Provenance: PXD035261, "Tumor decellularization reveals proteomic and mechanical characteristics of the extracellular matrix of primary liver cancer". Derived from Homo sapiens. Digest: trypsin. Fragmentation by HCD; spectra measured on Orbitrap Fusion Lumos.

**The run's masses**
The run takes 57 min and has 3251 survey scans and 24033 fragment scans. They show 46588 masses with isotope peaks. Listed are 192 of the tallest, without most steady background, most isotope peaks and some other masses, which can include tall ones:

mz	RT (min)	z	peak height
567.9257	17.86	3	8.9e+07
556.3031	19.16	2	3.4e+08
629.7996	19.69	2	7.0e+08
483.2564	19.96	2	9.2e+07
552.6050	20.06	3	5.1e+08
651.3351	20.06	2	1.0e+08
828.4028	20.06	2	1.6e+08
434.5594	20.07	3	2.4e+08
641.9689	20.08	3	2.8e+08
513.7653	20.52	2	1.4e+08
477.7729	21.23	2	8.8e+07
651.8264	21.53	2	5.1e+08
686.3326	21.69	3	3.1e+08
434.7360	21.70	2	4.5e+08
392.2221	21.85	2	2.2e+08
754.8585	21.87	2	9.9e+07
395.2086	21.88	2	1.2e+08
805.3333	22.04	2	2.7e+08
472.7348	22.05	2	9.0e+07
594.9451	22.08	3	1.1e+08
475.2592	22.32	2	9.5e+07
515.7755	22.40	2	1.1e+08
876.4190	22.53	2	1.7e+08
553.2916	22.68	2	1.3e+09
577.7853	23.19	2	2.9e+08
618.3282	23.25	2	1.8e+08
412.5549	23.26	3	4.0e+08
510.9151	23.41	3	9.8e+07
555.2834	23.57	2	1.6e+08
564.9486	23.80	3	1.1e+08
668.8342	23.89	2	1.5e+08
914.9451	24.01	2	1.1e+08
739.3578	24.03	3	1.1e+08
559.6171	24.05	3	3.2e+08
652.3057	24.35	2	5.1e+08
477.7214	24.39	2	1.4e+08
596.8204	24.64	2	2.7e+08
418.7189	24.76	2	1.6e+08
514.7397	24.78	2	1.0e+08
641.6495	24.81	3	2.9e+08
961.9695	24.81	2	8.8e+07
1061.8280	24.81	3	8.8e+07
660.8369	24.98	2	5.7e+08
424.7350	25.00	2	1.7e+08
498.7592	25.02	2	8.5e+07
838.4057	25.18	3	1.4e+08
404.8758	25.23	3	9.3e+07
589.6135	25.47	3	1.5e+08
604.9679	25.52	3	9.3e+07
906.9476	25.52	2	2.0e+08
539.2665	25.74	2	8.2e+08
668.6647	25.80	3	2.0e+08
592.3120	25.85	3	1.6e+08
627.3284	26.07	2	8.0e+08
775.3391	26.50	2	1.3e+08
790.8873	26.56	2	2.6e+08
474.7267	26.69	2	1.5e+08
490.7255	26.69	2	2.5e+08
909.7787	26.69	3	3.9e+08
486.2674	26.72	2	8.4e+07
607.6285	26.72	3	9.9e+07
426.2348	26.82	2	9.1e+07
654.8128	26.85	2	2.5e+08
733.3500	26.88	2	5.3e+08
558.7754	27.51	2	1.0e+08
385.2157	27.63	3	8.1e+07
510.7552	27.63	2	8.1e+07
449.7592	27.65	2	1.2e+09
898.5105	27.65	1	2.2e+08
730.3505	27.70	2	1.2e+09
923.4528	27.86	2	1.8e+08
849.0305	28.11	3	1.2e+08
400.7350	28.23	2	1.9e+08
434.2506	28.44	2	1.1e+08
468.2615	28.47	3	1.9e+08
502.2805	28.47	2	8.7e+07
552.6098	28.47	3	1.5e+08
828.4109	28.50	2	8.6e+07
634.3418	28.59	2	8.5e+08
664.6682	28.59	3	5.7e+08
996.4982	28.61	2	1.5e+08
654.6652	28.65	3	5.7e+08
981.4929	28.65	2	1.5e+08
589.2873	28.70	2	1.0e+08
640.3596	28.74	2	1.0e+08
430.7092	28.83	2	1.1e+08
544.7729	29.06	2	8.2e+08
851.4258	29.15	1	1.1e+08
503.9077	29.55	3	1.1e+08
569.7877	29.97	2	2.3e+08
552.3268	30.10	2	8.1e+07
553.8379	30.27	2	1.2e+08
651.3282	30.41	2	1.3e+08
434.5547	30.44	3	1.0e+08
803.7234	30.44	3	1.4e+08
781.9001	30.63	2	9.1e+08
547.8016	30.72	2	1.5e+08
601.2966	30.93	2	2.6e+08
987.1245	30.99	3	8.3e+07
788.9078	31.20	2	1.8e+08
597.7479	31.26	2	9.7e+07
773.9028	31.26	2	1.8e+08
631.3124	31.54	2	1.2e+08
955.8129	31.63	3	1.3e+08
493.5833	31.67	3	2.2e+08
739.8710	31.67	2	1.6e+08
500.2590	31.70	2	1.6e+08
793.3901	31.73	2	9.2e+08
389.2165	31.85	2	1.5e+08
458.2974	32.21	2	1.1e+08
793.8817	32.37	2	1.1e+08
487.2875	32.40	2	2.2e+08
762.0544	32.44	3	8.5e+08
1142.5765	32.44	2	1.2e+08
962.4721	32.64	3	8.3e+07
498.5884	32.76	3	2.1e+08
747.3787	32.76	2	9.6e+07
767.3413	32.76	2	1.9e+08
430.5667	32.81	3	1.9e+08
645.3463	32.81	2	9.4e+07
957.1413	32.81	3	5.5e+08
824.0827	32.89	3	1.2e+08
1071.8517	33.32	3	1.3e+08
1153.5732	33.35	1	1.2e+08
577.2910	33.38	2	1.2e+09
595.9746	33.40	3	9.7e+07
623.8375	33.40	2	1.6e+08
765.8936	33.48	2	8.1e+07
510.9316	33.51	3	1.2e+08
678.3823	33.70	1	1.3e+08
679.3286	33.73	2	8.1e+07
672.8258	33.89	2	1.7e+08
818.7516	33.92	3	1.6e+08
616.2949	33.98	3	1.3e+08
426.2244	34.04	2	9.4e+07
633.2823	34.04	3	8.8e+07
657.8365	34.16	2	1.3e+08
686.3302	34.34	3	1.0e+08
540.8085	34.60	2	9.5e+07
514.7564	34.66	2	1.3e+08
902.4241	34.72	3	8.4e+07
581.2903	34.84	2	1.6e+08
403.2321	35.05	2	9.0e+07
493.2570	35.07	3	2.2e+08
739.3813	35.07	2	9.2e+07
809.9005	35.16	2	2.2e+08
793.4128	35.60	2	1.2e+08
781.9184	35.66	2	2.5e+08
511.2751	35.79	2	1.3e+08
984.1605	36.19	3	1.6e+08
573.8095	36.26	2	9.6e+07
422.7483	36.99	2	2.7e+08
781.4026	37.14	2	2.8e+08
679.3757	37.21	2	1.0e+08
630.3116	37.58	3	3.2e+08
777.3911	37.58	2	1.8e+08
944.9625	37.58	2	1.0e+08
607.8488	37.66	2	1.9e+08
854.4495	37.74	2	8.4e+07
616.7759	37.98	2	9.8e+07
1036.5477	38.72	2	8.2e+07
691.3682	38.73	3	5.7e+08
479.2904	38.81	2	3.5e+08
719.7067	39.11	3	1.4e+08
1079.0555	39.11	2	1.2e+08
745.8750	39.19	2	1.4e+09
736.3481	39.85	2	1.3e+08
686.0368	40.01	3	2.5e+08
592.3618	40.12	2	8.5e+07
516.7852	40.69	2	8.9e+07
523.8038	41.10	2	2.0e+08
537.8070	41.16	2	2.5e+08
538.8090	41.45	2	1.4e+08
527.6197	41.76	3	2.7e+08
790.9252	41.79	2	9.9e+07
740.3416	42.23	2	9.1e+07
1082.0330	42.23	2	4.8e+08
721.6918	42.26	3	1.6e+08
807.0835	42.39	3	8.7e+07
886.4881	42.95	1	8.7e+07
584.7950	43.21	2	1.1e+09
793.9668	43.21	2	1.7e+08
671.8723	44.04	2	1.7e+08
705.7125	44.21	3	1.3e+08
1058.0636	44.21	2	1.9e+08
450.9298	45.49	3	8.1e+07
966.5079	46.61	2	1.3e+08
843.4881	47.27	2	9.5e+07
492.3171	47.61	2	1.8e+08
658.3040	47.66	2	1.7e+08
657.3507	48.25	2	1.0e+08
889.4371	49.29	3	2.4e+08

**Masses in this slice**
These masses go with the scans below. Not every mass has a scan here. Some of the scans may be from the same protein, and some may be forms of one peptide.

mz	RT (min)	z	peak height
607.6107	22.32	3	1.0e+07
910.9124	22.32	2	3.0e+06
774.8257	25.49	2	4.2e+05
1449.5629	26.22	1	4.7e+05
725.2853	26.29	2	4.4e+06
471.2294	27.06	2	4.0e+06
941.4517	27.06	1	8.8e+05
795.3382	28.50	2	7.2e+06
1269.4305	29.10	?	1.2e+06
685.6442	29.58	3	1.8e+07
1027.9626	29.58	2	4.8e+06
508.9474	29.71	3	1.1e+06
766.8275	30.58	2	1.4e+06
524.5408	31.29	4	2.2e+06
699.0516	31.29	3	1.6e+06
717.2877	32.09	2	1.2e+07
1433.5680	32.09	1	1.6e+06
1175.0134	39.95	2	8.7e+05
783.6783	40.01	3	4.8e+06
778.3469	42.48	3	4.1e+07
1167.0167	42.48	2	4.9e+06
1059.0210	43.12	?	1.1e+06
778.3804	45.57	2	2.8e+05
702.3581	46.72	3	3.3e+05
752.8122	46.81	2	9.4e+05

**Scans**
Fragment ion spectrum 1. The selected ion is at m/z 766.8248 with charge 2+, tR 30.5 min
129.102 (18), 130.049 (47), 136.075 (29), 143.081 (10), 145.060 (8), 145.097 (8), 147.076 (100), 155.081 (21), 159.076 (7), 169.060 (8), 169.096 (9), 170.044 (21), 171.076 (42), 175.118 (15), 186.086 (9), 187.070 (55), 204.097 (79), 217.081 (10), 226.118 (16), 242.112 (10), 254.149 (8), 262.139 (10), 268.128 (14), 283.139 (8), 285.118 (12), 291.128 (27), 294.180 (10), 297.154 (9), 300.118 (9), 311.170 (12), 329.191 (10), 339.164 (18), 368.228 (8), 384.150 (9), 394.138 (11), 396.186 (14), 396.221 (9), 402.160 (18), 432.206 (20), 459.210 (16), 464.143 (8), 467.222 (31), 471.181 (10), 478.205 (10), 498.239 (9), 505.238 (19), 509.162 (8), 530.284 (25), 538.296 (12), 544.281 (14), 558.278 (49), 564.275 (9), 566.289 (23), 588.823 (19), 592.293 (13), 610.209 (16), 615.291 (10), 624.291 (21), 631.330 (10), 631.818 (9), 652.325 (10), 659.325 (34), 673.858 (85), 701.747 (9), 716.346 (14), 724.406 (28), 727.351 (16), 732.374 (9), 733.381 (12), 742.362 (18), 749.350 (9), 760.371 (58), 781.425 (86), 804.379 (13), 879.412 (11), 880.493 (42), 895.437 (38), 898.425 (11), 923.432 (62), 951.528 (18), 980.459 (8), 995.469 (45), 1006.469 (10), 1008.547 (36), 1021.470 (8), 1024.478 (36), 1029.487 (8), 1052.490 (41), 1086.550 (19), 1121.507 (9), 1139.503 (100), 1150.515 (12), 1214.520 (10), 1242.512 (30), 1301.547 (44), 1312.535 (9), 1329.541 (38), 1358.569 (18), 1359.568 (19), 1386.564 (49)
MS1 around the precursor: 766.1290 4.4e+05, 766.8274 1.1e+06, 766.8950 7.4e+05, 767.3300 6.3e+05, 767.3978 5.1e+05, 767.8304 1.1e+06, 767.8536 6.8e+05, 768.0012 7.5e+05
Top hit: RGNMVTTYTDCSGQ, 99%
Source protein: DnaJ homolog subfamily B member 9 (DNAJB9, Q9UBS3)
Annotation:
130.049	y1-NH3
136.075	Imm-Y
147.076	y1
186.086	y2-H2O
187.070	y2-NH3
204.097	y2
291.128	y3
394.138	y4
459.210	b4
509.162	y5
530.284	a5
558.278	b5
610.209	y6
631.330	a6
659.325	b6
732.374	a7
742.362	b7-H2O
760.371	b7
895.437	a8
923.432	b8
1006.469	b9-H2O
1024.478	b9
1121.507	b10-H2O
1139.503	b10
1214.520	a11
1242.512	b11
1301.547	a12
1312.535	b12-NH3
1329.541	b12
1358.569	a13
1359.568	a13+i
1386.564	b13

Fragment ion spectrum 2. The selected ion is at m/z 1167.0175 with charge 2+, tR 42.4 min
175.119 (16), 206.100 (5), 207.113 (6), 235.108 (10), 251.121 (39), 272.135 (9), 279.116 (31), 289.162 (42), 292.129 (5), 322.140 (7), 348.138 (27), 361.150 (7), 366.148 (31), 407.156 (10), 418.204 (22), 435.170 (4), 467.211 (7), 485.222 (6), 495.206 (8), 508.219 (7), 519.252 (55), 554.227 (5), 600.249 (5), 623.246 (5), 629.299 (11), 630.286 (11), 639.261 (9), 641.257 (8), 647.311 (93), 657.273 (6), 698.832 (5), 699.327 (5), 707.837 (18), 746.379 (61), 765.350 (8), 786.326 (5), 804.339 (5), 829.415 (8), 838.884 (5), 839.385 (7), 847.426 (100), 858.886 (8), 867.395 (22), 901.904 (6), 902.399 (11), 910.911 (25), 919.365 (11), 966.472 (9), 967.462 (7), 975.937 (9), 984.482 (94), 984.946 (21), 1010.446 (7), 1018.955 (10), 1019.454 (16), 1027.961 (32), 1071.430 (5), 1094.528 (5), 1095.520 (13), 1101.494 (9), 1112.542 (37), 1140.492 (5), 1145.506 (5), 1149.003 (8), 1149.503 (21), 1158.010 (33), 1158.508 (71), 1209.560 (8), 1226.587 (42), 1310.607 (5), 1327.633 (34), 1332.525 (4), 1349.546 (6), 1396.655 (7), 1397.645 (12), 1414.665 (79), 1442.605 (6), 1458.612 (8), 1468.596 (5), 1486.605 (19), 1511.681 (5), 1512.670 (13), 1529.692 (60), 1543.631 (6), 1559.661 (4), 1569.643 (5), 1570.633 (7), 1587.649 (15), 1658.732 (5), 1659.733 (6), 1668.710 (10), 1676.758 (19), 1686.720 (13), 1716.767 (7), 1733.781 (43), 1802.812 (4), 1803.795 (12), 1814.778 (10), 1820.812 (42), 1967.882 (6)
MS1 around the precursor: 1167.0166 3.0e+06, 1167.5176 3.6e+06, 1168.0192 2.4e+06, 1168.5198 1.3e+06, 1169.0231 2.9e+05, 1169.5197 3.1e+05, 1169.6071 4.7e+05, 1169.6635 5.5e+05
Top hit: MFSFSGFDSTNQHTVQTENR, 99%
Source protein: DnaJ homolog subfamily B member 9 (DNAJB9, Q9UBS3)
Annotation:
175.119	y1
207.113	internal FS-CO
235.108	internal FS
251.121	a2
272.135	y2-NH3
279.116	b2
289.162	y2
292.129	internal FSG
322.140	internal SFS
348.138	b3-H2O
366.148	b3
407.156	internal SGFD
418.204	y3
495.206	b4-H2O
519.252	y4
600.249	b5
629.299	y5-H2O
630.286	y5-NH3
639.261	b6-H2O
647.311	y5
657.273	b6
698.832	y12-H2O²⁺
699.327	y12-NH3²⁺
707.837	y12²⁺
746.379	y6
765.350	y13²⁺
786.326	b7-H2O
804.339	b7
829.415	y7-H2O
838.884	y14²⁺
839.385	y14²⁺+i
847.426	y7
858.886	y15-NH3²⁺
867.395	y15²⁺
901.904	y16-H2O²⁺
902.399	y16-NH3²⁺
910.911	y16²⁺
919.365	b8
966.472	y8-H2O
967.462	y8-NH3
975.937	y17-NH3²⁺
984.482	y8
1018.955	y18-H2O²⁺
1019.454	y18-NH3²⁺
1027.961	y18²⁺
1094.528	y9-H2O
1095.520	y9-NH3
1101.494	y19²⁺
1112.542	y9
1158.010	parent-H2O²⁺
1158.508	parent-NH3²⁺
1209.560	y10-NH3
1226.587	y10
1310.607	y11-NH3
1327.633	y11
1332.525	b12-NH3
1349.546	b12
1396.655	y12-H2O
1397.645	y12-NH3
1414.665	y12
1458.612	a13
1468.596	b13-H2O
1486.605	b13
1511.681	y13-H2O
1512.670	y13-NH3
1529.692	y13
1559.661	a14
1569.643	b14-H2O
1570.633	b14-NH3
1587.649	b14
1658.732	a15
1659.733	y14-NH3
1668.710	b15-H2O
1676.758	y14
1686.720	b15
1716.767	y15-NH3
1733.781	y15
1802.812	y16-H2O
1803.795	y16-NH3
1814.778	b16
1820.812	y16
1967.882	y17

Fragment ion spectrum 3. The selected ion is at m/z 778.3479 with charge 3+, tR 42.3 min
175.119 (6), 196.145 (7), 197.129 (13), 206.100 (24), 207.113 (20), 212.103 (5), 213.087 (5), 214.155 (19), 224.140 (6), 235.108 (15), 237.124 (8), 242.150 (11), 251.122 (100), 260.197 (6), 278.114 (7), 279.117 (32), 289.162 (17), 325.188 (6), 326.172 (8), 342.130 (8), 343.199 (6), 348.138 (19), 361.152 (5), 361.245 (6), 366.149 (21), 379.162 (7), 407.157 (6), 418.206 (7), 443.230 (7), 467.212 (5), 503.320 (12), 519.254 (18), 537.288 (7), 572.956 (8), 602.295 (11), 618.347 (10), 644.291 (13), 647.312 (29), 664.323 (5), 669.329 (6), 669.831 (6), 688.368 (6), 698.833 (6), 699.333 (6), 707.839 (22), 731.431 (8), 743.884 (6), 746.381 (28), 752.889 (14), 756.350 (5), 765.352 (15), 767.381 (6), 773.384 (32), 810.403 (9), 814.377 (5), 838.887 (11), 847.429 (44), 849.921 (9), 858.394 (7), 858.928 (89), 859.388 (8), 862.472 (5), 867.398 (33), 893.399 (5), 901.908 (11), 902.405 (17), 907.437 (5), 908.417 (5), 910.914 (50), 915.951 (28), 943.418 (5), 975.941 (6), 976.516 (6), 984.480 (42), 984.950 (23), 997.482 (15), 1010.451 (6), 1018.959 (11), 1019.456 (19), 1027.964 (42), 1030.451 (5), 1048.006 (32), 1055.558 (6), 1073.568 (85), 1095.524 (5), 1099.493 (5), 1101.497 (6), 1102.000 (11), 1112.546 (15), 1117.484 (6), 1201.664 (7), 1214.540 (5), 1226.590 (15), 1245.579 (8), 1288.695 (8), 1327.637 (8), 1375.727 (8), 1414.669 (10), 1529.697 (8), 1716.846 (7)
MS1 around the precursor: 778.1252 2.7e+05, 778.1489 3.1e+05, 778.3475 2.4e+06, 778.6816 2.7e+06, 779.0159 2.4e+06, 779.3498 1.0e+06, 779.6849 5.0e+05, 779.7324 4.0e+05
The same neutral mass as scan 2, at another charge and at about the same time. Recurring here: scan 2's y12²⁺, y13, y13²⁺, y14²⁺, y15²⁺, y16²⁺, y18²⁺ and y19²⁺.
Top hit: MFSFSGFDSTNQHTVQTENR, 99%
Source protein: DnaJ homolog subfamily B member 9 (DNAJB9, Q9UBS3)
Annotation:
175.119	y1
207.113	internal FS-CO
235.108	internal FS
251.122	a2
279.117	b2
289.162	y2
348.138	b3-H2O
366.149	b3
379.162	internal SFSG
407.157	internal SGFD
418.206	y3
519.254	y4
647.312	y5
664.323	y11²⁺
698.833	y12-H2O²⁺
699.333	y12-H2O²⁺+i
707.839	y12²⁺
746.381	y6
756.350	y13-H2O²⁺
765.352	y13²⁺
838.887	y14²⁺
847.429	y7
858.394	y15-H2O²⁺
867.398	y15²⁺
901.908	y16-H2O²⁺
902.405	y16-NH3²⁺
910.914	y16²⁺
975.941	y17-NH3²⁺
984.480	y8
1018.959	y18-H2O²⁺
1019.456	y18-NH3²⁺
1027.964	y18²⁺
1095.524	y9-NH3
1101.497	y19²⁺
1102.000	y19²⁺+i
1112.546	y9
1226.590	y10
1327.637	y11
1414.669	y12
1529.697	y13

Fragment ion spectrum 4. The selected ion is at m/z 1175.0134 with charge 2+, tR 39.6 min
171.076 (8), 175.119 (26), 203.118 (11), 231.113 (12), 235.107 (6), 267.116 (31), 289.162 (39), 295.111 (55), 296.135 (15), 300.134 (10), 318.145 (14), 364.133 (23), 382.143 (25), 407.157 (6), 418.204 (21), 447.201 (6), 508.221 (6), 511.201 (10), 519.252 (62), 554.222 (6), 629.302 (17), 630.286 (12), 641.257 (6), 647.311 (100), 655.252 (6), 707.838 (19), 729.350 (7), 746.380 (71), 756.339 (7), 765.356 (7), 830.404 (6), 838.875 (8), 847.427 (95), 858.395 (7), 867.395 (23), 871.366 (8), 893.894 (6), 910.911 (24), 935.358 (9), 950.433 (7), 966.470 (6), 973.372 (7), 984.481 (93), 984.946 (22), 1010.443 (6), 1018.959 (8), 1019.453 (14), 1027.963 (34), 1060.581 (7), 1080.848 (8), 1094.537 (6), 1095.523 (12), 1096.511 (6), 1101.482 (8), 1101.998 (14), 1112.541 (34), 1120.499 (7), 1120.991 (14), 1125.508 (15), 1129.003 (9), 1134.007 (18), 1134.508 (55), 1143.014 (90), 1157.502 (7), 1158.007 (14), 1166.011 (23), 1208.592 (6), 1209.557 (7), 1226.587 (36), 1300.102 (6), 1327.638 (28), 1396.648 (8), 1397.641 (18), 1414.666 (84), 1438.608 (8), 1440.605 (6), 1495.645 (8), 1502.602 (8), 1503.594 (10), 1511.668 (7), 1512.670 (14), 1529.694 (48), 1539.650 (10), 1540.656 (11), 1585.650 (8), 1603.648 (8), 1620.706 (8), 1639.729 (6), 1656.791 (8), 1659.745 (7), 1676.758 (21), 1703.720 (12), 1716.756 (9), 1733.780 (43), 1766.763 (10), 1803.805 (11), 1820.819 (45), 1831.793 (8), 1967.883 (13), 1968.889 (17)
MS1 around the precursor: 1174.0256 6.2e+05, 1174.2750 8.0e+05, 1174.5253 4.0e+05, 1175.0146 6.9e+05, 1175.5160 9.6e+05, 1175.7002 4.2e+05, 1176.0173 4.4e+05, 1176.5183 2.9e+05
Relative to scan 3, the neutral mass is about 15.99 Da heavier. Shared peaks include scan 3's y11, y12, y12²⁺, y13, y13²⁺, y15²⁺, y16²⁺ and y18²⁺. Shifted by that mass: scan 3's b2 to 295.111, b3 to 382.143.
Top hit: M[Oxidation]FSFSGFDSTNQHTVQTENR, 99%
Source protein: DnaJ homolog subfamily B member 9 (DNAJB9, Q9UBS3)
Annotation:
175.119	y1
231.113	b2-CH4SO
235.107	internal FS
267.116	a2
289.162	y2
295.111	b2
318.145	b3-CH4SO
364.133	b3-H2O
382.143	b3
407.157	internal SGFD
418.204	y3
511.201	b4-H2O
519.252	y4
629.302	y5-H2O
630.286	y5-NH3
647.311	y5
655.252	b6-H2O
707.838	y12²⁺
729.350	y6-NH3
746.380	y6
756.339	y13-H2O²⁺
765.356	y13²⁺
830.404	y7-NH3
847.427	y7
858.395	y15-H2O²⁺
867.395	y15²⁺
871.366	b8-CH4SO
910.911	y16²⁺
935.358	b8
966.470	y8-H2O
984.481	y8
1018.959	y18-H2O²⁺
1019.453	y18-NH3²⁺
1027.963	y18²⁺
1094.537	y9-H2O
1095.523	y9-NH3
1112.541	y9
1143.014	parent-CH4SO²⁺
1166.011	parent-H2O²⁺
1209.557	y10-NH3
1226.587	y10
1327.638	y11
1396.648	y12-H2O
1397.641	y12-NH3
1414.666	y12
1438.608	b13-CH4SO
1502.602	b13
1503.594	b13+i
1512.670	y13-NH3
1529.694	y13
1539.650	b14-CH4SO
1540.656	b14-CH4SO+i
1585.650	b14-H2O
1603.648	b14
1659.745	y14-NH3
1676.758	y14
1716.756	y15-NH3
1733.780	y15
1820.819	y16
1967.883	y17
1968.889	y17+i

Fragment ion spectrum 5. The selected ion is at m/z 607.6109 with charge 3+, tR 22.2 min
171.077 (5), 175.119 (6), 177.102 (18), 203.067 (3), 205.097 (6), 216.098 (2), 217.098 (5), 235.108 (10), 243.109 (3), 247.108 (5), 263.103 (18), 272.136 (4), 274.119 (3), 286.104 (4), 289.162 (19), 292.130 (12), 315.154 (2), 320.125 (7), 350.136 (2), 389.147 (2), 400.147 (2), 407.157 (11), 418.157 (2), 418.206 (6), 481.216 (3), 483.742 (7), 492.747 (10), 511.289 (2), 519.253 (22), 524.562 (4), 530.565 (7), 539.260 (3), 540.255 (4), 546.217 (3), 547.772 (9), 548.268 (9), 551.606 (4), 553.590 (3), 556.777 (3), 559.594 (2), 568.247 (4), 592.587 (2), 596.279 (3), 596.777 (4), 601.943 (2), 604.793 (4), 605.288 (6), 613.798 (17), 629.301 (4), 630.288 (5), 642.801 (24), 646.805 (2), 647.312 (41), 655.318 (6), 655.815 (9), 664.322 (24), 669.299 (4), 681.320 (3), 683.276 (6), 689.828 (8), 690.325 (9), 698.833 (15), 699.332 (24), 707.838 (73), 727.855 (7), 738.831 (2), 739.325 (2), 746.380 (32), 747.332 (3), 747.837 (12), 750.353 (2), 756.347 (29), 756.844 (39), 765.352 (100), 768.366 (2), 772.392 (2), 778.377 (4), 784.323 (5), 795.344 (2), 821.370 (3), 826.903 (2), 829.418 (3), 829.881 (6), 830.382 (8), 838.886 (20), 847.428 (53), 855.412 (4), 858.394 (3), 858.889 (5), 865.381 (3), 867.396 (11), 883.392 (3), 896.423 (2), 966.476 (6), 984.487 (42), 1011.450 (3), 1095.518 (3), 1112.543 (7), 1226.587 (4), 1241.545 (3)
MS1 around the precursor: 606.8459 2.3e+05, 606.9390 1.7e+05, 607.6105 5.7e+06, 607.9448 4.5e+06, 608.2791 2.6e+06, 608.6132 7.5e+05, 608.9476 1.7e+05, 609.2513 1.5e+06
Compared with scan 2, this peptide measures about 512.21 Da lighter. The peaks in common include scan 2's y7, y8, y9, y10, y12²⁺, y13²⁺, y14²⁺ and y15²⁺. Moved by the same mass: scan 2's b7 to 292.130 (b3 here), b8 to 407.157 (b4 here).
Top hit: SGFDSTNQHTVQTENR, 99%
Source protein: DnaJ homolog subfamily B member 9 (DNAJB9, Q9UBS3)
Annotation:
175.119	y1
177.102	internal GF-CO
203.067	internal DS
205.097	internal GF
216.098	internal TN
235.108	internal FD-CO
243.109	internal NQ
263.103	internal FD
272.136	y2-NH3
274.119	b3-H2O
289.162	y2
292.130	b3
315.154	y5-H2O²⁺
320.125	internal GFD
350.136	internal FDS
389.147	b4-H2O
407.157	b4
418.157	internal DSTN
418.206	y3
481.216	internal TNQH
483.742	y8-H2O²⁺
492.747	y8²⁺
519.253	y4
547.772	y9-H2O²⁺
548.268	y9-NH3²⁺
556.777	y9²⁺
559.594	y14³⁺
604.793	y10-H2O²⁺
605.288	y10-NH3²⁺
613.798	y10²⁺
629.301	y5-H2O
630.288	y5-NH3
647.312	y5
655.318	y11-H2O²⁺
655.815	y11-NH3²⁺
664.322	y11²⁺
698.833	y12-H2O²⁺
699.332	y12-NH3²⁺
707.838	y12²⁺
746.380	y6
756.347	y13-H2O²⁺
756.844	y13-NH3²⁺
765.352	y13²⁺
829.418	y7-H2O
829.881	y14-H2O²⁺
830.382	y14-H2O²⁺+i
838.886	y14²⁺
847.428	y7
858.394	y15-H2O²⁺
858.889	y15-NH3²⁺
867.396	y15²⁺
966.476	y8-H2O
984.487	y8
1095.518	y9-NH3
1112.543	y9
1226.587	y10

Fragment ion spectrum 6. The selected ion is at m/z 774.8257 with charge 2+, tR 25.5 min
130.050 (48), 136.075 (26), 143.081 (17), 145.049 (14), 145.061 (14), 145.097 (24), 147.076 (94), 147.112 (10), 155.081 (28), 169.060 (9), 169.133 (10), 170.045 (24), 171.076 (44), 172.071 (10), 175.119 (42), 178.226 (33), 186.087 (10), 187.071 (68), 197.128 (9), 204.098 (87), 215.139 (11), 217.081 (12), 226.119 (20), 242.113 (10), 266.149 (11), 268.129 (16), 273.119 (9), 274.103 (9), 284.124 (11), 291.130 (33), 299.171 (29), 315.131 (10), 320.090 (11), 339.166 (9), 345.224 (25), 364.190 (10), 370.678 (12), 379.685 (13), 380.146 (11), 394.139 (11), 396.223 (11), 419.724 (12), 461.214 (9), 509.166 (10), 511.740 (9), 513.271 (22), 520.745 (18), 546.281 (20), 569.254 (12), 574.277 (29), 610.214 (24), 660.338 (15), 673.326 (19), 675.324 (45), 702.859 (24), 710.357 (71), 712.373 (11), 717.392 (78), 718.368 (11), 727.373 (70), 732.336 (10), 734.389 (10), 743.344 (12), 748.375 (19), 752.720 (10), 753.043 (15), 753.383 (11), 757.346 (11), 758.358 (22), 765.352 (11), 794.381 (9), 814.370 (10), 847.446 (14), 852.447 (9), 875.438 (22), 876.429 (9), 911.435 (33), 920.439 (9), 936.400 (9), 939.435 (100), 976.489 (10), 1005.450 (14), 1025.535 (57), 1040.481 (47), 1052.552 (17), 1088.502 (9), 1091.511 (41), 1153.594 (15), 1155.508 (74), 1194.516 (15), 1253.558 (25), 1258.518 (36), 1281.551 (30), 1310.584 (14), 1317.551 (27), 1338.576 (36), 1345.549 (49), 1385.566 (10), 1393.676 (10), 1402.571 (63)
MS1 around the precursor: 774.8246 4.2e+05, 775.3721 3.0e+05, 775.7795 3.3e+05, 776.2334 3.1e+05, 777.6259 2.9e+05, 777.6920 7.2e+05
Against scan 1, this peptide measures about 16.00 Da heavier. The peaks in common include that scan's y1, y2, y3, y4, y5 and y6. Moved by the same mass: that scan's b5 to 574.277, b6 to 675.324, b8 to 939.435, b9 to 1040.481, b10 to 1155.508.
Top hit: RGNM[Oxidation]VTTYTDCSGQ, 99%
Source protein: DnaJ homolog subfamily B member 9 (DNAJB9, Q9UBS3)
Annotation:
130.050	y1-NH3
136.075	Imm-Y
145.061	internal SG
147.076	y1
172.071	internal GN
186.087	y2-H2O
187.071	y2-NH3
204.098	y2
217.081	internal TD
273.119	y3-H2O
274.103	y3-NH3
291.130	y3
320.090	internal TDC
379.685	b7-H2O²⁺
380.146	internal YTD
394.139	y4
461.214	b8-H2O²⁺
509.166	y5
511.740	b9-H2O²⁺
520.745	b9²⁺
546.281	a5
569.254	b10-H2O²⁺
574.277	b5
610.214	y6
675.324	b6
712.373	b7-CH4SO
758.358	b7-H2O
875.438	b8-CH4SO
911.435	a8
939.435	b8
976.489	b9-CH4SO
1040.481	b9
1091.511	b10-CH4SO
1155.508	b10
1194.516	b11-CH4SO
1258.518	b11
1281.551	b12-CH4SO
1317.551	a12
1338.576	b13-CH4SO
1345.549	b12
1402.571	b13

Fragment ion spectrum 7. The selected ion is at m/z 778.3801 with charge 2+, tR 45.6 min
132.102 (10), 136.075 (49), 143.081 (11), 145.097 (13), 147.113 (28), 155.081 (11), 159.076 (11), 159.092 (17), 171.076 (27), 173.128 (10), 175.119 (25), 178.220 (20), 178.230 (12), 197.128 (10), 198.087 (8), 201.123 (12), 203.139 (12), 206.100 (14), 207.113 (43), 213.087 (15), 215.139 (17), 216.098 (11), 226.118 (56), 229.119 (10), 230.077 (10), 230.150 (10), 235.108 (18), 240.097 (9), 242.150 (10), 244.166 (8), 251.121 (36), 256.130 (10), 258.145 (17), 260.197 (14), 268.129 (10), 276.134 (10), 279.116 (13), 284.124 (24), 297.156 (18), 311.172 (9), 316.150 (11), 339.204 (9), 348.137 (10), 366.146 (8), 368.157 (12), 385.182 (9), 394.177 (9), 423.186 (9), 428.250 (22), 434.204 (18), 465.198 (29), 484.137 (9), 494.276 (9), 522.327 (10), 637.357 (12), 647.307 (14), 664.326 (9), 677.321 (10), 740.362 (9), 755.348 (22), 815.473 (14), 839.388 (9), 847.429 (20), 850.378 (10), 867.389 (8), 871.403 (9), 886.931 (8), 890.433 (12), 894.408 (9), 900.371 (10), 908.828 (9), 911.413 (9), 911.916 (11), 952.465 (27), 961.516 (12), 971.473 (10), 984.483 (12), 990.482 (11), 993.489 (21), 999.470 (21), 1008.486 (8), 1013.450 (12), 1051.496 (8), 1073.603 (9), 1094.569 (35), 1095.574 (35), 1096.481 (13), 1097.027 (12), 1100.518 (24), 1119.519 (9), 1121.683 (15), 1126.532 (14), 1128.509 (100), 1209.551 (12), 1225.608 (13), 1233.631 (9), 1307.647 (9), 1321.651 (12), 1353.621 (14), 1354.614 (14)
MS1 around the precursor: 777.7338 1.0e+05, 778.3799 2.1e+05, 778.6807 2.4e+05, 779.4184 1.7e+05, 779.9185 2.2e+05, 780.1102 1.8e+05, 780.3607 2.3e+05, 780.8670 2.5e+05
Top hit: SFSNYRPFEPQAL, 99%
Source protein: Selenide, water dikinase 2 (SEPHS2, Q99611)
Annotation:
132.102	y1
136.075	Imm-Y
203.139	y2
207.113	a2
235.108	b2
297.156	internal PQA
428.250	y4
677.321	b11²⁺
755.348	b6
971.473	a8
999.470	b8
1100.518	a9
1128.509	b9
1321.651	y11
1353.621	b11
1354.614	b11+i

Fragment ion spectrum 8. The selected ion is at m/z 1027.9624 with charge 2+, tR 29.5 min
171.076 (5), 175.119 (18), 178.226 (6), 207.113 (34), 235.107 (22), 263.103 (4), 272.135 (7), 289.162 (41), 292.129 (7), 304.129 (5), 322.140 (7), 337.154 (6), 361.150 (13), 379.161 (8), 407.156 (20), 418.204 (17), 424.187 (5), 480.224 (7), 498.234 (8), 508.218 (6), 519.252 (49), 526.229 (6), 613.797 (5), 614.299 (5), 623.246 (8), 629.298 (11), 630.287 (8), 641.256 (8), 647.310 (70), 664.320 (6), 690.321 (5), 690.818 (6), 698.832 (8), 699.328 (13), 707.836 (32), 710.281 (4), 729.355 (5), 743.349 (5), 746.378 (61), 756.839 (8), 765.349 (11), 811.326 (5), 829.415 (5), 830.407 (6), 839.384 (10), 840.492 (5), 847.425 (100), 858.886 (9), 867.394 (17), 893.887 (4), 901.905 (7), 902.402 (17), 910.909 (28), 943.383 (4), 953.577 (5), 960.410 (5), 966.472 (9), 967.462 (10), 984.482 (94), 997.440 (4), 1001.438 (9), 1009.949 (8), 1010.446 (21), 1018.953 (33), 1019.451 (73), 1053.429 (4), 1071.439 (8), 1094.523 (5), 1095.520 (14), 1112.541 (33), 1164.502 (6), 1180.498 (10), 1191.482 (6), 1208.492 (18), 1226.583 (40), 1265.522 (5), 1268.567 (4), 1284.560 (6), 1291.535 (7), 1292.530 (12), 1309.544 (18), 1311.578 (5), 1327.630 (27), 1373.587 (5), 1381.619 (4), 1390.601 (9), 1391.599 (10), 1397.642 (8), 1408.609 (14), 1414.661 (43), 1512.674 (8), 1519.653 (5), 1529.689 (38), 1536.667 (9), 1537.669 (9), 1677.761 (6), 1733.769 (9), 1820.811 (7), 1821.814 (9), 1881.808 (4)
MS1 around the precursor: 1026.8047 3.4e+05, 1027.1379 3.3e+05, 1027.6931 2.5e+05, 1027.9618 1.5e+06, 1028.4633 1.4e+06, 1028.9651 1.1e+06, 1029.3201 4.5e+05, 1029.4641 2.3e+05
Against scan 5, this peptide measures about 234.10 Da heavier. The peaks in common include that scan's y8, y9, y10, y10²⁺, y11²⁺, y12²⁺, y13²⁺ and y15²⁺. Moved by the same mass: that scan's b3 to 526.229 (b5 here), b4 to 641.256 (b6 here).
Top hit: SFSGFDSTNQHTVQTENR, 99%
Source protein: DnaJ homolog subfamily B member 9 (DNAJB9, Q9UBS3)
Annotation:
175.119	y1
207.113	a2
235.107	b2
263.103	internal FD
272.135	y2-NH3
289.162	y2
292.129	internal FSG
304.129	b3-H2O
322.140	b3
361.150	b4-H2O
379.161	b4
407.156	internal SGFD
418.204	y3
498.234	a5
508.218	b5-H2O
519.252	y4
526.229	b5
613.797	y10²⁺
614.299	y10²⁺+i
623.246	b6-H2O
629.298	y5-H2O
630.287	y5-NH3
641.256	b6
647.310	y5
664.320	y11²⁺
698.832	y12-H2O²⁺
699.328	y12-NH3²⁺
707.836	y12²⁺
710.281	b7-H2O
729.355	y6-NH3
746.378	y6
756.839	y13-NH3²⁺
765.349	y13²⁺
811.326	b8-H2O
829.415	y7-H2O
830.407	y7-NH3
847.425	y7
858.886	y15-NH3²⁺
867.394	y15²⁺
901.905	y16-H2O²⁺
902.402	y16-NH3²⁺
910.909	y16²⁺
943.383	b9
966.472	y8-H2O
967.462	y8-NH3
984.482	y8
1018.953	parent-H2O²⁺
1019.451	parent-NH3²⁺
1053.429	b10-H2O
1071.439	b10
1094.523	y9-H2O
1095.520	y9-NH3
1112.541	y9
1180.498	a11
1208.492	b11
1226.583	y10
1291.535	b12-H2O
1309.544	b12
1327.630	y11
1390.601	b13-H2O
1391.599	b13-H2O+i
1397.642	y12-NH3
1408.609	b13
1414.661	y12
1512.674	y13-NH3
1519.653	b14-NH3
1529.689	y13
1536.667	b14
1537.669	b14+i
1733.769	y15
1820.811	y16
1821.814	y16+i

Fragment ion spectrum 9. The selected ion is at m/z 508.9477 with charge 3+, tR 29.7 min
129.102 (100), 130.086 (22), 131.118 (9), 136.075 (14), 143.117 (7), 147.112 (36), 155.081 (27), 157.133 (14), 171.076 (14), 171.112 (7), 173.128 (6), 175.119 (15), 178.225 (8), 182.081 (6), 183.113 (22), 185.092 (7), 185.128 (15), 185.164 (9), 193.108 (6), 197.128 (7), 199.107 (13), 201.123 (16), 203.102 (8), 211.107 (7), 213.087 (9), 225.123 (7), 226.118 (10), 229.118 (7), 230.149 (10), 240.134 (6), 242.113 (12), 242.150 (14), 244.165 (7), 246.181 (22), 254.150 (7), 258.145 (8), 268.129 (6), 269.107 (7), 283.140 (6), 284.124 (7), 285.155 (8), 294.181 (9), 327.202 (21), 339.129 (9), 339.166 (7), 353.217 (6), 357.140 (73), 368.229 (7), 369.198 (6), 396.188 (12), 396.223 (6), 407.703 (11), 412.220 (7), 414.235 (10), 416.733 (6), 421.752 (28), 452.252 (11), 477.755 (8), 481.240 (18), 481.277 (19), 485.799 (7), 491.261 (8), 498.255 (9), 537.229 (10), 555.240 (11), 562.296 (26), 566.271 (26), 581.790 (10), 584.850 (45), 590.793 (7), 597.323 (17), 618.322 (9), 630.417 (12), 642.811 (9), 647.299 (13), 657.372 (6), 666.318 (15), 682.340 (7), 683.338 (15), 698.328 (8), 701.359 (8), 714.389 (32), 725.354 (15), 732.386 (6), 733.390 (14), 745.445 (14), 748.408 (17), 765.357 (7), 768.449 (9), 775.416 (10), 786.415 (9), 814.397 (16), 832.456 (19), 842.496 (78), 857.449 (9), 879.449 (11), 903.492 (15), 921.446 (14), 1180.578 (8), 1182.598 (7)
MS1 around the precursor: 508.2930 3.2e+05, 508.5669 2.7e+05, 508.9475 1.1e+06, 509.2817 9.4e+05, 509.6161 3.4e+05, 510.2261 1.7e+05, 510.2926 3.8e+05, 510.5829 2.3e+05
Top hit: PGSDPTKPDATLVVK, 99%
Source protein: Inter-alpha-trypsin inhibitor heavy chain H3 (ITIH3, Q06033)
Annotation:
129.102	y1-H2O
130.086	y1-NH3
147.112	y1
155.081	b2
173.128	y3²⁺
242.113	b3
246.181	y2
284.124	internal PDA
327.202	internal PTK
339.129	b4-H2O
357.140	b4
412.220	internal KPDA
421.752	y8²⁺
485.799	y9²⁺
498.255	internal PDATL
537.229	b6-H2O
555.240	b6
581.790	b12-H2O²⁺
584.850	y11²⁺
590.793	b12²⁺
597.323	internal PDATLV
630.417	y6
683.338	b7
714.389	y14²⁺
745.445	y7
842.496	y8
1180.578	b12

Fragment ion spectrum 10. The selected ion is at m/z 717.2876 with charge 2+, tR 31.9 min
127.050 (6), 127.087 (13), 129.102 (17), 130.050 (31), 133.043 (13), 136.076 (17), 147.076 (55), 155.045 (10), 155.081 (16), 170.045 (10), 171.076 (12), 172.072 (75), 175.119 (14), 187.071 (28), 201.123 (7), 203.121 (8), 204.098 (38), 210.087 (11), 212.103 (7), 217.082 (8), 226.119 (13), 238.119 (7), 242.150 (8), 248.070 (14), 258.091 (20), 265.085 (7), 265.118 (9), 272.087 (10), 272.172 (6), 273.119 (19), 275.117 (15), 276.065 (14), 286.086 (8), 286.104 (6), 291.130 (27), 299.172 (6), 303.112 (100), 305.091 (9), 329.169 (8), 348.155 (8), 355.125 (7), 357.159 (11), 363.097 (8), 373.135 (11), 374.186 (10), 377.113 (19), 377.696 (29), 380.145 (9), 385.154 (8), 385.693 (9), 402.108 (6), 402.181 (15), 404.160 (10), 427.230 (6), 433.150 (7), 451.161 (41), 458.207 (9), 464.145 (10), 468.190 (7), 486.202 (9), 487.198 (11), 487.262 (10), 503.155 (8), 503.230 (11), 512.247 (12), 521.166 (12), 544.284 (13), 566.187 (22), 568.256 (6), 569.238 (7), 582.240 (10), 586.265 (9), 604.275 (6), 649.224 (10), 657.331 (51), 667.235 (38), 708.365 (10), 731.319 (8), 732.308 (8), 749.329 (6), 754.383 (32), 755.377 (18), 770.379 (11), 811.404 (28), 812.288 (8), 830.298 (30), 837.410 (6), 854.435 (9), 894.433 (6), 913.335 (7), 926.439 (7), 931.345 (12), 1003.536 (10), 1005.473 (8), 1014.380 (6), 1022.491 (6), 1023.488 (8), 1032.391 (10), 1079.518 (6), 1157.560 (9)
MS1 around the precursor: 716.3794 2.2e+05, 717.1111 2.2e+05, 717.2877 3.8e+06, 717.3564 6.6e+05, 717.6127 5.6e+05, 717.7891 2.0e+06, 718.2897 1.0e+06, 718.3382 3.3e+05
Compared with scan 1, this peptide measures about 99.07 Da lighter. Shared peaks include that scan's y1, y2 and y3.
Top hit: GNMVTTYTDC[Carbamidomethyl]SGQ, 99%
Source protein: DnaJ homolog subfamily B member 9 (DNAJB9, Q9UBS3)
Annotation:
130.050	y1-NH3
133.043	Imm-C(cam)
136.076	Imm-Y
147.076	y1
155.045	b2-NH3
172.072	b2
187.071	y2-NH3
201.123	internal VT
204.098	y2
217.082	internal TD
248.070	internal C[Carbamidomethyl]S
265.118	internal TY
273.119	y3-H2O
275.117	a3
276.065	internal DC[Carbamidomethyl]
286.086	b3-NH3
291.130	y3
303.112	b3
305.091	internal C[Carbamidomethyl]SG
363.097	internal DC[Carbamidomethyl]S
374.186	a4
377.113	internal TDC[Carbamidomethyl]
380.145	internal YTD
385.154	b4-NH3
402.181	b4
433.150	y4-H2O
451.161	y4
464.145	internal TDC[Carbamidomethyl]S
486.202	b5-NH3
503.230	b5
566.187	y5
586.265	b6-H2O
604.275	b6
649.224	y6-H2O
667.235	y6
749.329	b7-H2O
812.288	y7-H2O
830.298	y7
913.335	y8-H2O
931.345	y8
1014.380	y9-H2O
1032.391	y9

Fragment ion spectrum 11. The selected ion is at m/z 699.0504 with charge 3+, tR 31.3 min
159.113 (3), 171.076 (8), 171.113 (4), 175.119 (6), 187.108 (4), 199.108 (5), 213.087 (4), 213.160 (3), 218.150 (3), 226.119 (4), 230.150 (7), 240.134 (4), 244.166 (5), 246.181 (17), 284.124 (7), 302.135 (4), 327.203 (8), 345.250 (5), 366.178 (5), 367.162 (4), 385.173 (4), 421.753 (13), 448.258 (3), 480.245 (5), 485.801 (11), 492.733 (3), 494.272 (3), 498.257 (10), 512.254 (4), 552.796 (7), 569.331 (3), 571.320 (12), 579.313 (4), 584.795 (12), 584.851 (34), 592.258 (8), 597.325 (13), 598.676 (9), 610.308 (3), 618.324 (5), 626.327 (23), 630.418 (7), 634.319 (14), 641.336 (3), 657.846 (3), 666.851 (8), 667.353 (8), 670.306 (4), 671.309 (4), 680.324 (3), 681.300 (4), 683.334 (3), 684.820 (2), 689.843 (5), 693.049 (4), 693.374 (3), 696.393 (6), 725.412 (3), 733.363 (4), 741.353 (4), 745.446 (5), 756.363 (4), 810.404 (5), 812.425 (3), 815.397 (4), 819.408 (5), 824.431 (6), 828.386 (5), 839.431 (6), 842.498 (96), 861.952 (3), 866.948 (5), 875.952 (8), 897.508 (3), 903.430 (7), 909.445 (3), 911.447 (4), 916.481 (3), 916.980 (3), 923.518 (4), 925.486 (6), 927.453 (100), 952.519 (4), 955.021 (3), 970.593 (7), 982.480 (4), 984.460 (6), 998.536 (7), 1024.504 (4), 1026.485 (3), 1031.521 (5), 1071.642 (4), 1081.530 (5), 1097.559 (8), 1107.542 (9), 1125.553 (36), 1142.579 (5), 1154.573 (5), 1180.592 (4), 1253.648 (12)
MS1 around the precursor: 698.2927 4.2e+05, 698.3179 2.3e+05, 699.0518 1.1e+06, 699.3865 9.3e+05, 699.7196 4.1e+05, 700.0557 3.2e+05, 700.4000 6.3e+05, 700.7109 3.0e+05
Compared with scan 9, this peptide measures about 570.31 Da heavier. The peaks in common include that scan's y2, y6, y7, y8, y8²⁺, y9²⁺ and y11²⁺. Moved by the same mass, divided by the ion's charge: that scan's b3 to 812.425 (b8 here), b4 to 927.453 (b9 here), b6 to 1125.553 (b11 here), b7 to 1253.648 (b12 here), b12²⁺ to 875.952 (b17²⁺ here).
Top hit: VSDIRPGSDPTKPDATLVVK, 99%
Source protein: Inter-alpha-trypsin inhibitor heavy chain H3 (ITIH3, Q06033)
Annotation:
159.113	a2
171.113	internal PT-CO
187.108	b2
199.108	internal PT
213.087	internal DP
213.160	internal LV
230.150	internal TK
246.181	y2
284.124	b3-H2O
302.135	b3
327.203	internal PTK
345.250	y3
385.173	internal PDAT
421.753	y8²⁺
485.801	y9²⁺
498.257	internal PDATL
571.320	b5
584.851	y11²⁺
597.325	internal PDATLV
598.676	y17³⁺
618.324	b12-H2O²⁺
630.418	y6
666.851	b13-H2O²⁺
667.353	b13-H2O²⁺+i
693.049	parent-H2O³⁺
693.374	parent-NH3³⁺
733.363	b14²⁺
745.446	y7
810.404	b16-H2O²⁺
812.425	b8
819.408	b16²⁺
842.498	y8
866.948	b17-H2O²⁺
875.952	b17²⁺
897.508	y17²⁺
909.445	b9-H2O
916.481	b18-H2O²⁺
916.980	b18-NH3²⁺
925.486	b18²⁺
927.453	b9
955.021	y18²⁺
970.593	y9
998.536	y19²⁺
1024.504	b10
1071.642	y10
1097.559	a11
1107.542	b11-H2O
1125.553	b11
1253.648	b12

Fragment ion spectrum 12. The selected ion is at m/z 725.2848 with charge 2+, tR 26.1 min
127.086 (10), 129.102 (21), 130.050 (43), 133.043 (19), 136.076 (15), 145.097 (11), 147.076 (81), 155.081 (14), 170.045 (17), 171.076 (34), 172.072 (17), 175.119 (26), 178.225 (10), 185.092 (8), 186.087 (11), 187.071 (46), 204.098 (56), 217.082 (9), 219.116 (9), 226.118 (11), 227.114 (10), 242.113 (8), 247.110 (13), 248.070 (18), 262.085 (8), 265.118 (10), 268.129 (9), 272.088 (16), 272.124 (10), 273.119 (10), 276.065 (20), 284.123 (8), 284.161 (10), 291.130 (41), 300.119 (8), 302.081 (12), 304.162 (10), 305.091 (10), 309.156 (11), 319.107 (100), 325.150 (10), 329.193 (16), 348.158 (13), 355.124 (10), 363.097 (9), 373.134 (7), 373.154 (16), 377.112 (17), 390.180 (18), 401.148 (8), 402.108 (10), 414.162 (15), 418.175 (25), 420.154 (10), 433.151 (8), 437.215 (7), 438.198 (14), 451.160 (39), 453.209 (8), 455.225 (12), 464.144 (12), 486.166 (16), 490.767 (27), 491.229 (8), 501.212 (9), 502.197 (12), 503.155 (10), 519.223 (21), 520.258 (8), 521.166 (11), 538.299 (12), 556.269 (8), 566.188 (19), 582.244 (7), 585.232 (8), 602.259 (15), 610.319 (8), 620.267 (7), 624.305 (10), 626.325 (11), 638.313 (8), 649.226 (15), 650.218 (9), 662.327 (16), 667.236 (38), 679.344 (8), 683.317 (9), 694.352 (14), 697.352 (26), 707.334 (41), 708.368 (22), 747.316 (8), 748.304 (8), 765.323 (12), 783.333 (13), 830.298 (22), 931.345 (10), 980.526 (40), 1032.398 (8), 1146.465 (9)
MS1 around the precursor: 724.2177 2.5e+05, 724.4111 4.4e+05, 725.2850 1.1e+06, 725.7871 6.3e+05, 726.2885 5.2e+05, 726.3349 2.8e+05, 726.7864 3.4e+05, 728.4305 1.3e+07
Against scan 10, the neutral mass is about 15.99 Da heavier. The peaks in common include that scan's y2, y3, y4, y5, y6, y7, y8 and y9. Moved by the same mass: that scan's b3 to 319.107, b4 to 418.175, b5 to 519.223, b6 to 620.267.
Top hit: GNM[Oxidation]VTTYTDC[Carbamidomethyl]SGQ, 99%
Source protein: DnaJ homolog subfamily B member 9 (DNAJB9, Q9UBS3)
Annotation:
130.050	y1-NH3
133.043	Imm-C(cam)
136.076	Imm-Y
147.076	y1
172.072	b2
186.087	y2-H2O
187.071	y2-NH3
204.098	y2
217.082	internal TD
219.116	internal M[Oxidation]V-CO
247.110	internal M[Oxidation]V
248.070	internal C[Carbamidomethyl]S
262.085	internal NM[Oxidation]
265.118	internal TY
273.119	y3-H2O
276.065	internal DC[Carbamidomethyl]
291.130	y3
302.081	b3-NH3
305.091	internal C[Carbamidomethyl]SG
319.107	b3
348.158	internal M[Oxidation]VT
363.097	internal DC[Carbamidomethyl]S
377.112	internal TDC[Carbamidomethyl]
390.180	a4
401.148	b4-NH3
418.175	b4
433.151	y4-H2O
451.160	y4
455.225	b5-CH4SO
464.144	internal TDC[Carbamidomethyl]S
491.229	a5
501.212	b5-H2O
502.197	b5-NH3
519.223	b5
556.269	b6-CH4SO
566.188	y5
602.259	b6-H2O
620.267	b6
649.226	y6-H2O
667.236	y6
765.323	b7-H2O
783.333	b7
830.298	y7
931.345	y8
1032.398	y9

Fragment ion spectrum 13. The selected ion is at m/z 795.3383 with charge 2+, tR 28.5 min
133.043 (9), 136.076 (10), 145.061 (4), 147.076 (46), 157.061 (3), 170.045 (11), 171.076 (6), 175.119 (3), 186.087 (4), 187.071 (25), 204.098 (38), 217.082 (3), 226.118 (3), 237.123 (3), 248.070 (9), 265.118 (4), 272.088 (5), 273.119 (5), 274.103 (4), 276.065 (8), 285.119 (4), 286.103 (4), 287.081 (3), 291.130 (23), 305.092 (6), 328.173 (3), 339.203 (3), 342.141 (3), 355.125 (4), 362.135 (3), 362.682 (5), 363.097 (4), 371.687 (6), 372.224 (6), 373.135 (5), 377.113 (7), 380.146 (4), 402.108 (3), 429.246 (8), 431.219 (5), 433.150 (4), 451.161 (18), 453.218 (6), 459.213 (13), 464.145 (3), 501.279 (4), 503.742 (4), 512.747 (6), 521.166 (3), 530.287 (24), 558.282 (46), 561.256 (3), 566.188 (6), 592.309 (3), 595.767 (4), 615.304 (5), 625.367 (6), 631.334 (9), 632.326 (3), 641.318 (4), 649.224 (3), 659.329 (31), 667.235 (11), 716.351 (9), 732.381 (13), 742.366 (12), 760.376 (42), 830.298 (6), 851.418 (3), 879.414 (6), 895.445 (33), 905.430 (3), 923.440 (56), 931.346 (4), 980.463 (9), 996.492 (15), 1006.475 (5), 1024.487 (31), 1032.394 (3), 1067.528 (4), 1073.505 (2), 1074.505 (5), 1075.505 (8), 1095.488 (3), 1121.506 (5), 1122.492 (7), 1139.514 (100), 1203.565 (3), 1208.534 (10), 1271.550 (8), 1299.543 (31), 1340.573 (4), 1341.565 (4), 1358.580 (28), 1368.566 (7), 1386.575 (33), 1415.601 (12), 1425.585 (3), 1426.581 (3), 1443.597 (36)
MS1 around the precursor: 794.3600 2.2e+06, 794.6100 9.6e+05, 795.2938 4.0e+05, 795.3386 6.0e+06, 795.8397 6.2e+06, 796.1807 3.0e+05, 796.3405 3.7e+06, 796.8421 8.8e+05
Compared with scan 1, the neutral mass is about 57.03 Da heavier. Recurring here: scan 1's b6, b7, b8, b9, b10, y1, y2 and y3. Shifted by that mass: that scan's b11 to 1299.543, b12 to 1386.575, b13 to 1443.597, y4 to 451.161, y5 to 566.188.
Top hit: RGNMVTTYTDC[Carbamidomethyl]SGQ, 99%
Source protein: DnaJ homolog subfamily B member 9 (DNAJB9, Q9UBS3)
Annotation:
133.043	Imm-C(cam)
136.076	Imm-Y
145.061	internal SG
147.076	y1
186.087	y2-H2O
187.071	y2-NH3
204.098	y2
217.082	internal TD
237.123	internal TY-CO
248.070	internal C[Carbamidomethyl]S
265.118	internal TY
273.119	y3-H2O
274.103	y3-NH3
276.065	internal DC[Carbamidomethyl]
287.081	internal C[Carbamidomethyl]SG-H2O
291.130	y3
305.092	internal C[Carbamidomethyl]SG
328.173	b3
362.135	internal YTD-H2O
363.097	internal DC[Carbamidomethyl]S
371.687	b7-H2O²⁺
377.113	internal TDC[Carbamidomethyl]
380.146	internal YTD
431.219	a4
433.150	y4-H2O
451.161	y4
453.218	b8-H2O²⁺
459.213	b4
464.145	internal TDC[Carbamidomethyl]S
503.742	b9-H2O²⁺
512.747	b9²⁺
530.287	a5
558.282	b5
561.256	b10-H2O²⁺
566.188	y5
631.334	a6
641.318	b6-H2O
649.224	y6-H2O
659.329	b6
667.235	y6
732.381	a7
742.366	b7-H2O
760.376	b7
830.298	y7
895.445	a8
905.430	b8-H2O
923.440	b8
931.346	y8
996.492	a9
1006.475	b9-H2O
1024.487	b9
1032.394	y9
1121.506	b10-H2O
1122.492	b10-NH3
1139.514	b10
1271.550	a11
1299.543	b11
1358.580	a12
1368.566	b12-H2O
1386.575	b12
1415.601	a13
1425.585	b13-H2O
1426.581	b13-NH3
1443.597	b13

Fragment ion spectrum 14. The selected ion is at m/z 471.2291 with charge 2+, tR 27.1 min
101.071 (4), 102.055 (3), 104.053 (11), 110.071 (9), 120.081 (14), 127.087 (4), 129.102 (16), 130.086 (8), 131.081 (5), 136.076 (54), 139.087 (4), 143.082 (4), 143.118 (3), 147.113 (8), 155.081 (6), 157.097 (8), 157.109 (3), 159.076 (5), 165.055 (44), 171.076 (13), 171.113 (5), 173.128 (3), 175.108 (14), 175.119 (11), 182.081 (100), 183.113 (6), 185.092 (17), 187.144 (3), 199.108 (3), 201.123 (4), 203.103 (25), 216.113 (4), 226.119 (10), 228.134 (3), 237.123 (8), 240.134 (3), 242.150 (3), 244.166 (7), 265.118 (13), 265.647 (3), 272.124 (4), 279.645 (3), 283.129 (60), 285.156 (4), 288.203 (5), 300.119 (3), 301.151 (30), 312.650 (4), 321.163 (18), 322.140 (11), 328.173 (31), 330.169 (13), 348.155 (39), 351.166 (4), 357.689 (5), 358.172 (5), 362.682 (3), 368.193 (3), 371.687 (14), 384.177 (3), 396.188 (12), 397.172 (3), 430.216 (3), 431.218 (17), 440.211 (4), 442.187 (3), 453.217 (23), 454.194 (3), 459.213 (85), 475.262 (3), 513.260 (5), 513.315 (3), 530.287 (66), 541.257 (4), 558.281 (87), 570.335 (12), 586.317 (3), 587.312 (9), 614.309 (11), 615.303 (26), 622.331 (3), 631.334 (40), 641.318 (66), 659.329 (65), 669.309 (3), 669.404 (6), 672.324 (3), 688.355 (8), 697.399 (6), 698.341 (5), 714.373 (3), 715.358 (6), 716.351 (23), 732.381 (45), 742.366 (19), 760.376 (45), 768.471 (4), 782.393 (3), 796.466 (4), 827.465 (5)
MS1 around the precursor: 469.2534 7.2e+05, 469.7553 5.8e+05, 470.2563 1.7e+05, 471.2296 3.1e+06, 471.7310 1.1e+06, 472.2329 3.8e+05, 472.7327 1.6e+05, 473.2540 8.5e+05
Compared with scan 1, this peptide measures about 591.19 Da lighter. The peaks in common include scan 1's b4, b5, b6 and b7.
Top hit: RGNMVTTY, 98%
Source protein: DnaJ homolog subfamily B member 9 (DNAJB9, Q9UBS3)
Annotation:
104.053	Imm-M
136.076	Imm-Y
173.128	internal VT-CO
175.108	internal TT-CO
182.081	y1
183.113	internal VT-H2O
185.092	internal TT-H2O
201.123	internal VT
203.103	internal TT
265.118	y2-H2O
279.645	b5²⁺
283.129	y2
321.163	b6-H2O²⁺
328.173	b3
330.169	b6²⁺
371.687	b7-H2O²⁺
384.177	y3
431.218	a4
442.187	b4-NH3
459.213	b4
530.287	a5
541.257	b5-NH3
558.281	b5
631.334	a6
641.318	b6-H2O
659.329	b6
732.381	a7
742.366	b7-H2O
760.376	b7

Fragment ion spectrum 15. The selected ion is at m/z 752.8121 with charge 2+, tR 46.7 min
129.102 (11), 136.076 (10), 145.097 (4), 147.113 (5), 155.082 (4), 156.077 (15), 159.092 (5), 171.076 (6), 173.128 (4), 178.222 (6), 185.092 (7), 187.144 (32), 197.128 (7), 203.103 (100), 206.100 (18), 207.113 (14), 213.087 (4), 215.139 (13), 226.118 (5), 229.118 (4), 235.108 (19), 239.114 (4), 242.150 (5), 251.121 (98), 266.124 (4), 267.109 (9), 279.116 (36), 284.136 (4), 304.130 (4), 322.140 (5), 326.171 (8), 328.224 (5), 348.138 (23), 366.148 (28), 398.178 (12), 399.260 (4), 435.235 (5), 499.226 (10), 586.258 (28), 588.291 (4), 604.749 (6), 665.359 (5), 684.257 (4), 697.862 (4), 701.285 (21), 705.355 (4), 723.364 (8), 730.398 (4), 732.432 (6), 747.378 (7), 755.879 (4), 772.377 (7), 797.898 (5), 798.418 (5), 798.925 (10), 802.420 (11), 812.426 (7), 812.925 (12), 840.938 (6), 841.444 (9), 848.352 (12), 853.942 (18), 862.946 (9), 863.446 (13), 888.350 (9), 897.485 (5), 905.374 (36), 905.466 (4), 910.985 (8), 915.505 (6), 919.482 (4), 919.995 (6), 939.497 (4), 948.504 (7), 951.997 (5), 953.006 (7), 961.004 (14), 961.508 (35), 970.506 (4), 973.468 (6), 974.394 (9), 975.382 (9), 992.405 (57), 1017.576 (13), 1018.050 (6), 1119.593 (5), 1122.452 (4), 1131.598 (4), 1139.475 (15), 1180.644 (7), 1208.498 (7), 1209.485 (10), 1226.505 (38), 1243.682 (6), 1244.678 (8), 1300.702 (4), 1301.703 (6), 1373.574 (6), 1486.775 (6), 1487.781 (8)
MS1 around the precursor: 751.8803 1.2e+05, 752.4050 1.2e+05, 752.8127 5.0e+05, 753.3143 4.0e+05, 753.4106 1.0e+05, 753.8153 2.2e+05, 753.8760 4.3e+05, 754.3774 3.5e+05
Relative to scan 2, the neutral mass is about 828.41 Da lighter. The peaks in common include scan 2's b2 and b3. Moved by the same mass: that scan's y8 to 156.077 (y1 here), y9 to 284.136 (y2 here), y10 to 398.178 (y3 here), y11 to 499.226 (y4 here), y12 to 586.258 (y5 here).
Top hit: MFSFSGFDSTNQH, 99%
Source protein: DnaJ homolog subfamily B member 9 (DNAJB9, Q9UBS3)
Annotation:
156.077	y1
207.113	internal FS-CO
235.108	internal FS
251.121	a2
266.124	y2-H2O
267.109	y2-NH3
279.116	b2
284.136	y2
304.130	internal SFS-H2O
322.140	internal SFS
348.138	b3-H2O
366.148	b3
398.178	y3
499.226	y4
586.258	y5
604.749	y11-H2O²⁺
684.257	y6-NH3
701.285	y6
848.352	y7
888.350	y8-NH3
905.374	y8
974.394	y9-H2O
975.382	y9-NH3
992.405	y9
1122.452	y10-NH3
1139.475	y10
1208.498	y11-H2O
1209.485	y11-NH3
1226.505	y11
1373.574	y12

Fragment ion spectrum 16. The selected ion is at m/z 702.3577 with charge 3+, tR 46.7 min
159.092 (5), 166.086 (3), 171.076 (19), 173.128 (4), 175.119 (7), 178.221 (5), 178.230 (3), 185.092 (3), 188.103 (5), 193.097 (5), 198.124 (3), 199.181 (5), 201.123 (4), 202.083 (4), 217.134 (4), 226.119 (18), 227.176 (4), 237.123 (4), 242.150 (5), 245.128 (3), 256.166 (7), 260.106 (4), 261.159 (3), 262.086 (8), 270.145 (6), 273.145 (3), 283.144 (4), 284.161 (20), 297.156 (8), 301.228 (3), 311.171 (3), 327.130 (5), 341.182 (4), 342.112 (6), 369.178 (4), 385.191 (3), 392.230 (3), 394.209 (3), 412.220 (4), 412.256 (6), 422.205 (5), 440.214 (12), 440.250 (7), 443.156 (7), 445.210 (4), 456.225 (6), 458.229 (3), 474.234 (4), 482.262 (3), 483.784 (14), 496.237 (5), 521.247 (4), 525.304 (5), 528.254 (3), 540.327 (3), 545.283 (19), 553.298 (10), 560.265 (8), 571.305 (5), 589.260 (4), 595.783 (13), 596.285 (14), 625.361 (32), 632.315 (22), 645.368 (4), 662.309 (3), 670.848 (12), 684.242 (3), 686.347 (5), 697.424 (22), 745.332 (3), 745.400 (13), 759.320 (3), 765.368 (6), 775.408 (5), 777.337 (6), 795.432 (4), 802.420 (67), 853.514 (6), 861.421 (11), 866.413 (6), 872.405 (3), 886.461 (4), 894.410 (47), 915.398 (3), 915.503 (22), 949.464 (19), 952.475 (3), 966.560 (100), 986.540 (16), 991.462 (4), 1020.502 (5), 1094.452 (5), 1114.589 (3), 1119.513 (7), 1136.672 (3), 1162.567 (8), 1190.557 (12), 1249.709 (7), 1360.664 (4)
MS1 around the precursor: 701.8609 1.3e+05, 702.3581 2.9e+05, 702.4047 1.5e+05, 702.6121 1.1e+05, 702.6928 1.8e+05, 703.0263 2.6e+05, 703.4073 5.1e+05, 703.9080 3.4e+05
Top hit: SNYRPFEPQALGLSPSWR, 99%
Source protein: Selenide, water dikinase 2 (SEPHS2, Q99611)
Annotation:
159.092	Imm-W
175.119	y1
202.083	b2
242.150	internal ALG
273.145	y4²⁺
297.156	internal PQA
496.237	b8²⁺
521.247	b4
528.254	y4-NH3
545.283	y4
560.265	b9²⁺
595.783	b10²⁺
596.285	b10²⁺+i
632.315	y5
670.848	y12²⁺
745.400	y6
765.368	b6
802.420	y7
866.413	a7
894.410	b7
915.503	y8
986.540	y9
991.462	b8
1119.513	b9
1162.567	a10
1190.557	b10
1360.664	b12

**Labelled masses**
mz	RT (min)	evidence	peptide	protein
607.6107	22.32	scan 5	SGFDSTNQHTVQTENR	DNAJB9
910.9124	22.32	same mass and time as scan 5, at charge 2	SGFDSTNQHTVQTENR	DNAJB9
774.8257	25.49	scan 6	RGNM[Oxidation]VTTYTDCSGQ	DNAJB9
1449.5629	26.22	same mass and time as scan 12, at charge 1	GNM[Oxidation]VTTYTDC[Carbamidomethyl]SGQ	DNAJB9
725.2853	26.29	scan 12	GNM[Oxidation]VTTYTDC[Carbamidomethyl]SGQ	DNAJB9
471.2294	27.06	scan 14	RGNMVTTY	DNAJB9
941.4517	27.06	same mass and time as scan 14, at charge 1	RGNMVTTY	DNAJB9
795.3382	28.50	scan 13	RGNMVTTYTDC[Carbamidomethyl]SGQ	DNAJB9
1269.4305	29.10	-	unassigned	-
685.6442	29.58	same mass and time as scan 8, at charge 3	SFSGFDSTNQHTVQTENR	DNAJB9
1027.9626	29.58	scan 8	SFSGFDSTNQHTVQTENR	DNAJB9
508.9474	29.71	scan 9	PGSDPTKPDATLVVK	ITIH3
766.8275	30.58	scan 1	RGNMVTTYTDCSGQ	DNAJB9
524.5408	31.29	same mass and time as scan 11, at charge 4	VSDIRPGSDPTKPDATLVVK	ITIH3
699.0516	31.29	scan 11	VSDIRPGSDPTKPDATLVVK	ITIH3
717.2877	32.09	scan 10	GNMVTTYTDC[Carbamidomethyl]SGQ	DNAJB9
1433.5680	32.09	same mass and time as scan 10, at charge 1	GNMVTTYTDC[Carbamidomethyl]SGQ	DNAJB9
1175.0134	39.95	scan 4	M[Oxidation]FSFSGFDSTNQHTVQTENR	DNAJB9
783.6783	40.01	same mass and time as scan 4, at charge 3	M[Oxidation]FSFSGFDSTNQHTVQTENR	DNAJB9
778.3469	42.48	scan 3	MFSFSGFDSTNQHTVQTENR	DNAJB9
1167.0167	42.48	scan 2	MFSFSGFDSTNQHTVQTENR	DNAJB9
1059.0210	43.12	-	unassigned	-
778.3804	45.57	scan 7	SFSNYRPFEPQAL	SEPHS2
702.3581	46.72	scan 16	SNYRPFEPQALGLSPSWR	SEPHS2
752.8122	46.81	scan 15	MFSFSGFDSTNQH	DNAJB9

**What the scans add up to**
- Scans 1, 2, 3, 4, 5, 6, 8, 10, 12, 13, 14 and 15: 7 peptides of DnaJ homolog subfamily B member 9 (DNAJB9, Q9UBS3). These scans cover residues 176-195 and 210-223 of its 223 residues.
- Scans 7 and 16: 2 peptides of Selenide, water dikinase 2 (SEPHS2, Q99611). These scans cover residues 31-50 of its 448 residues.
- Scans 9 and 11: 2 peptides of Inter-alpha-trypsin inhibitor heavy chain H3 (ITIH3, Q06033). These scans cover residues 821-840 of its 890 residues.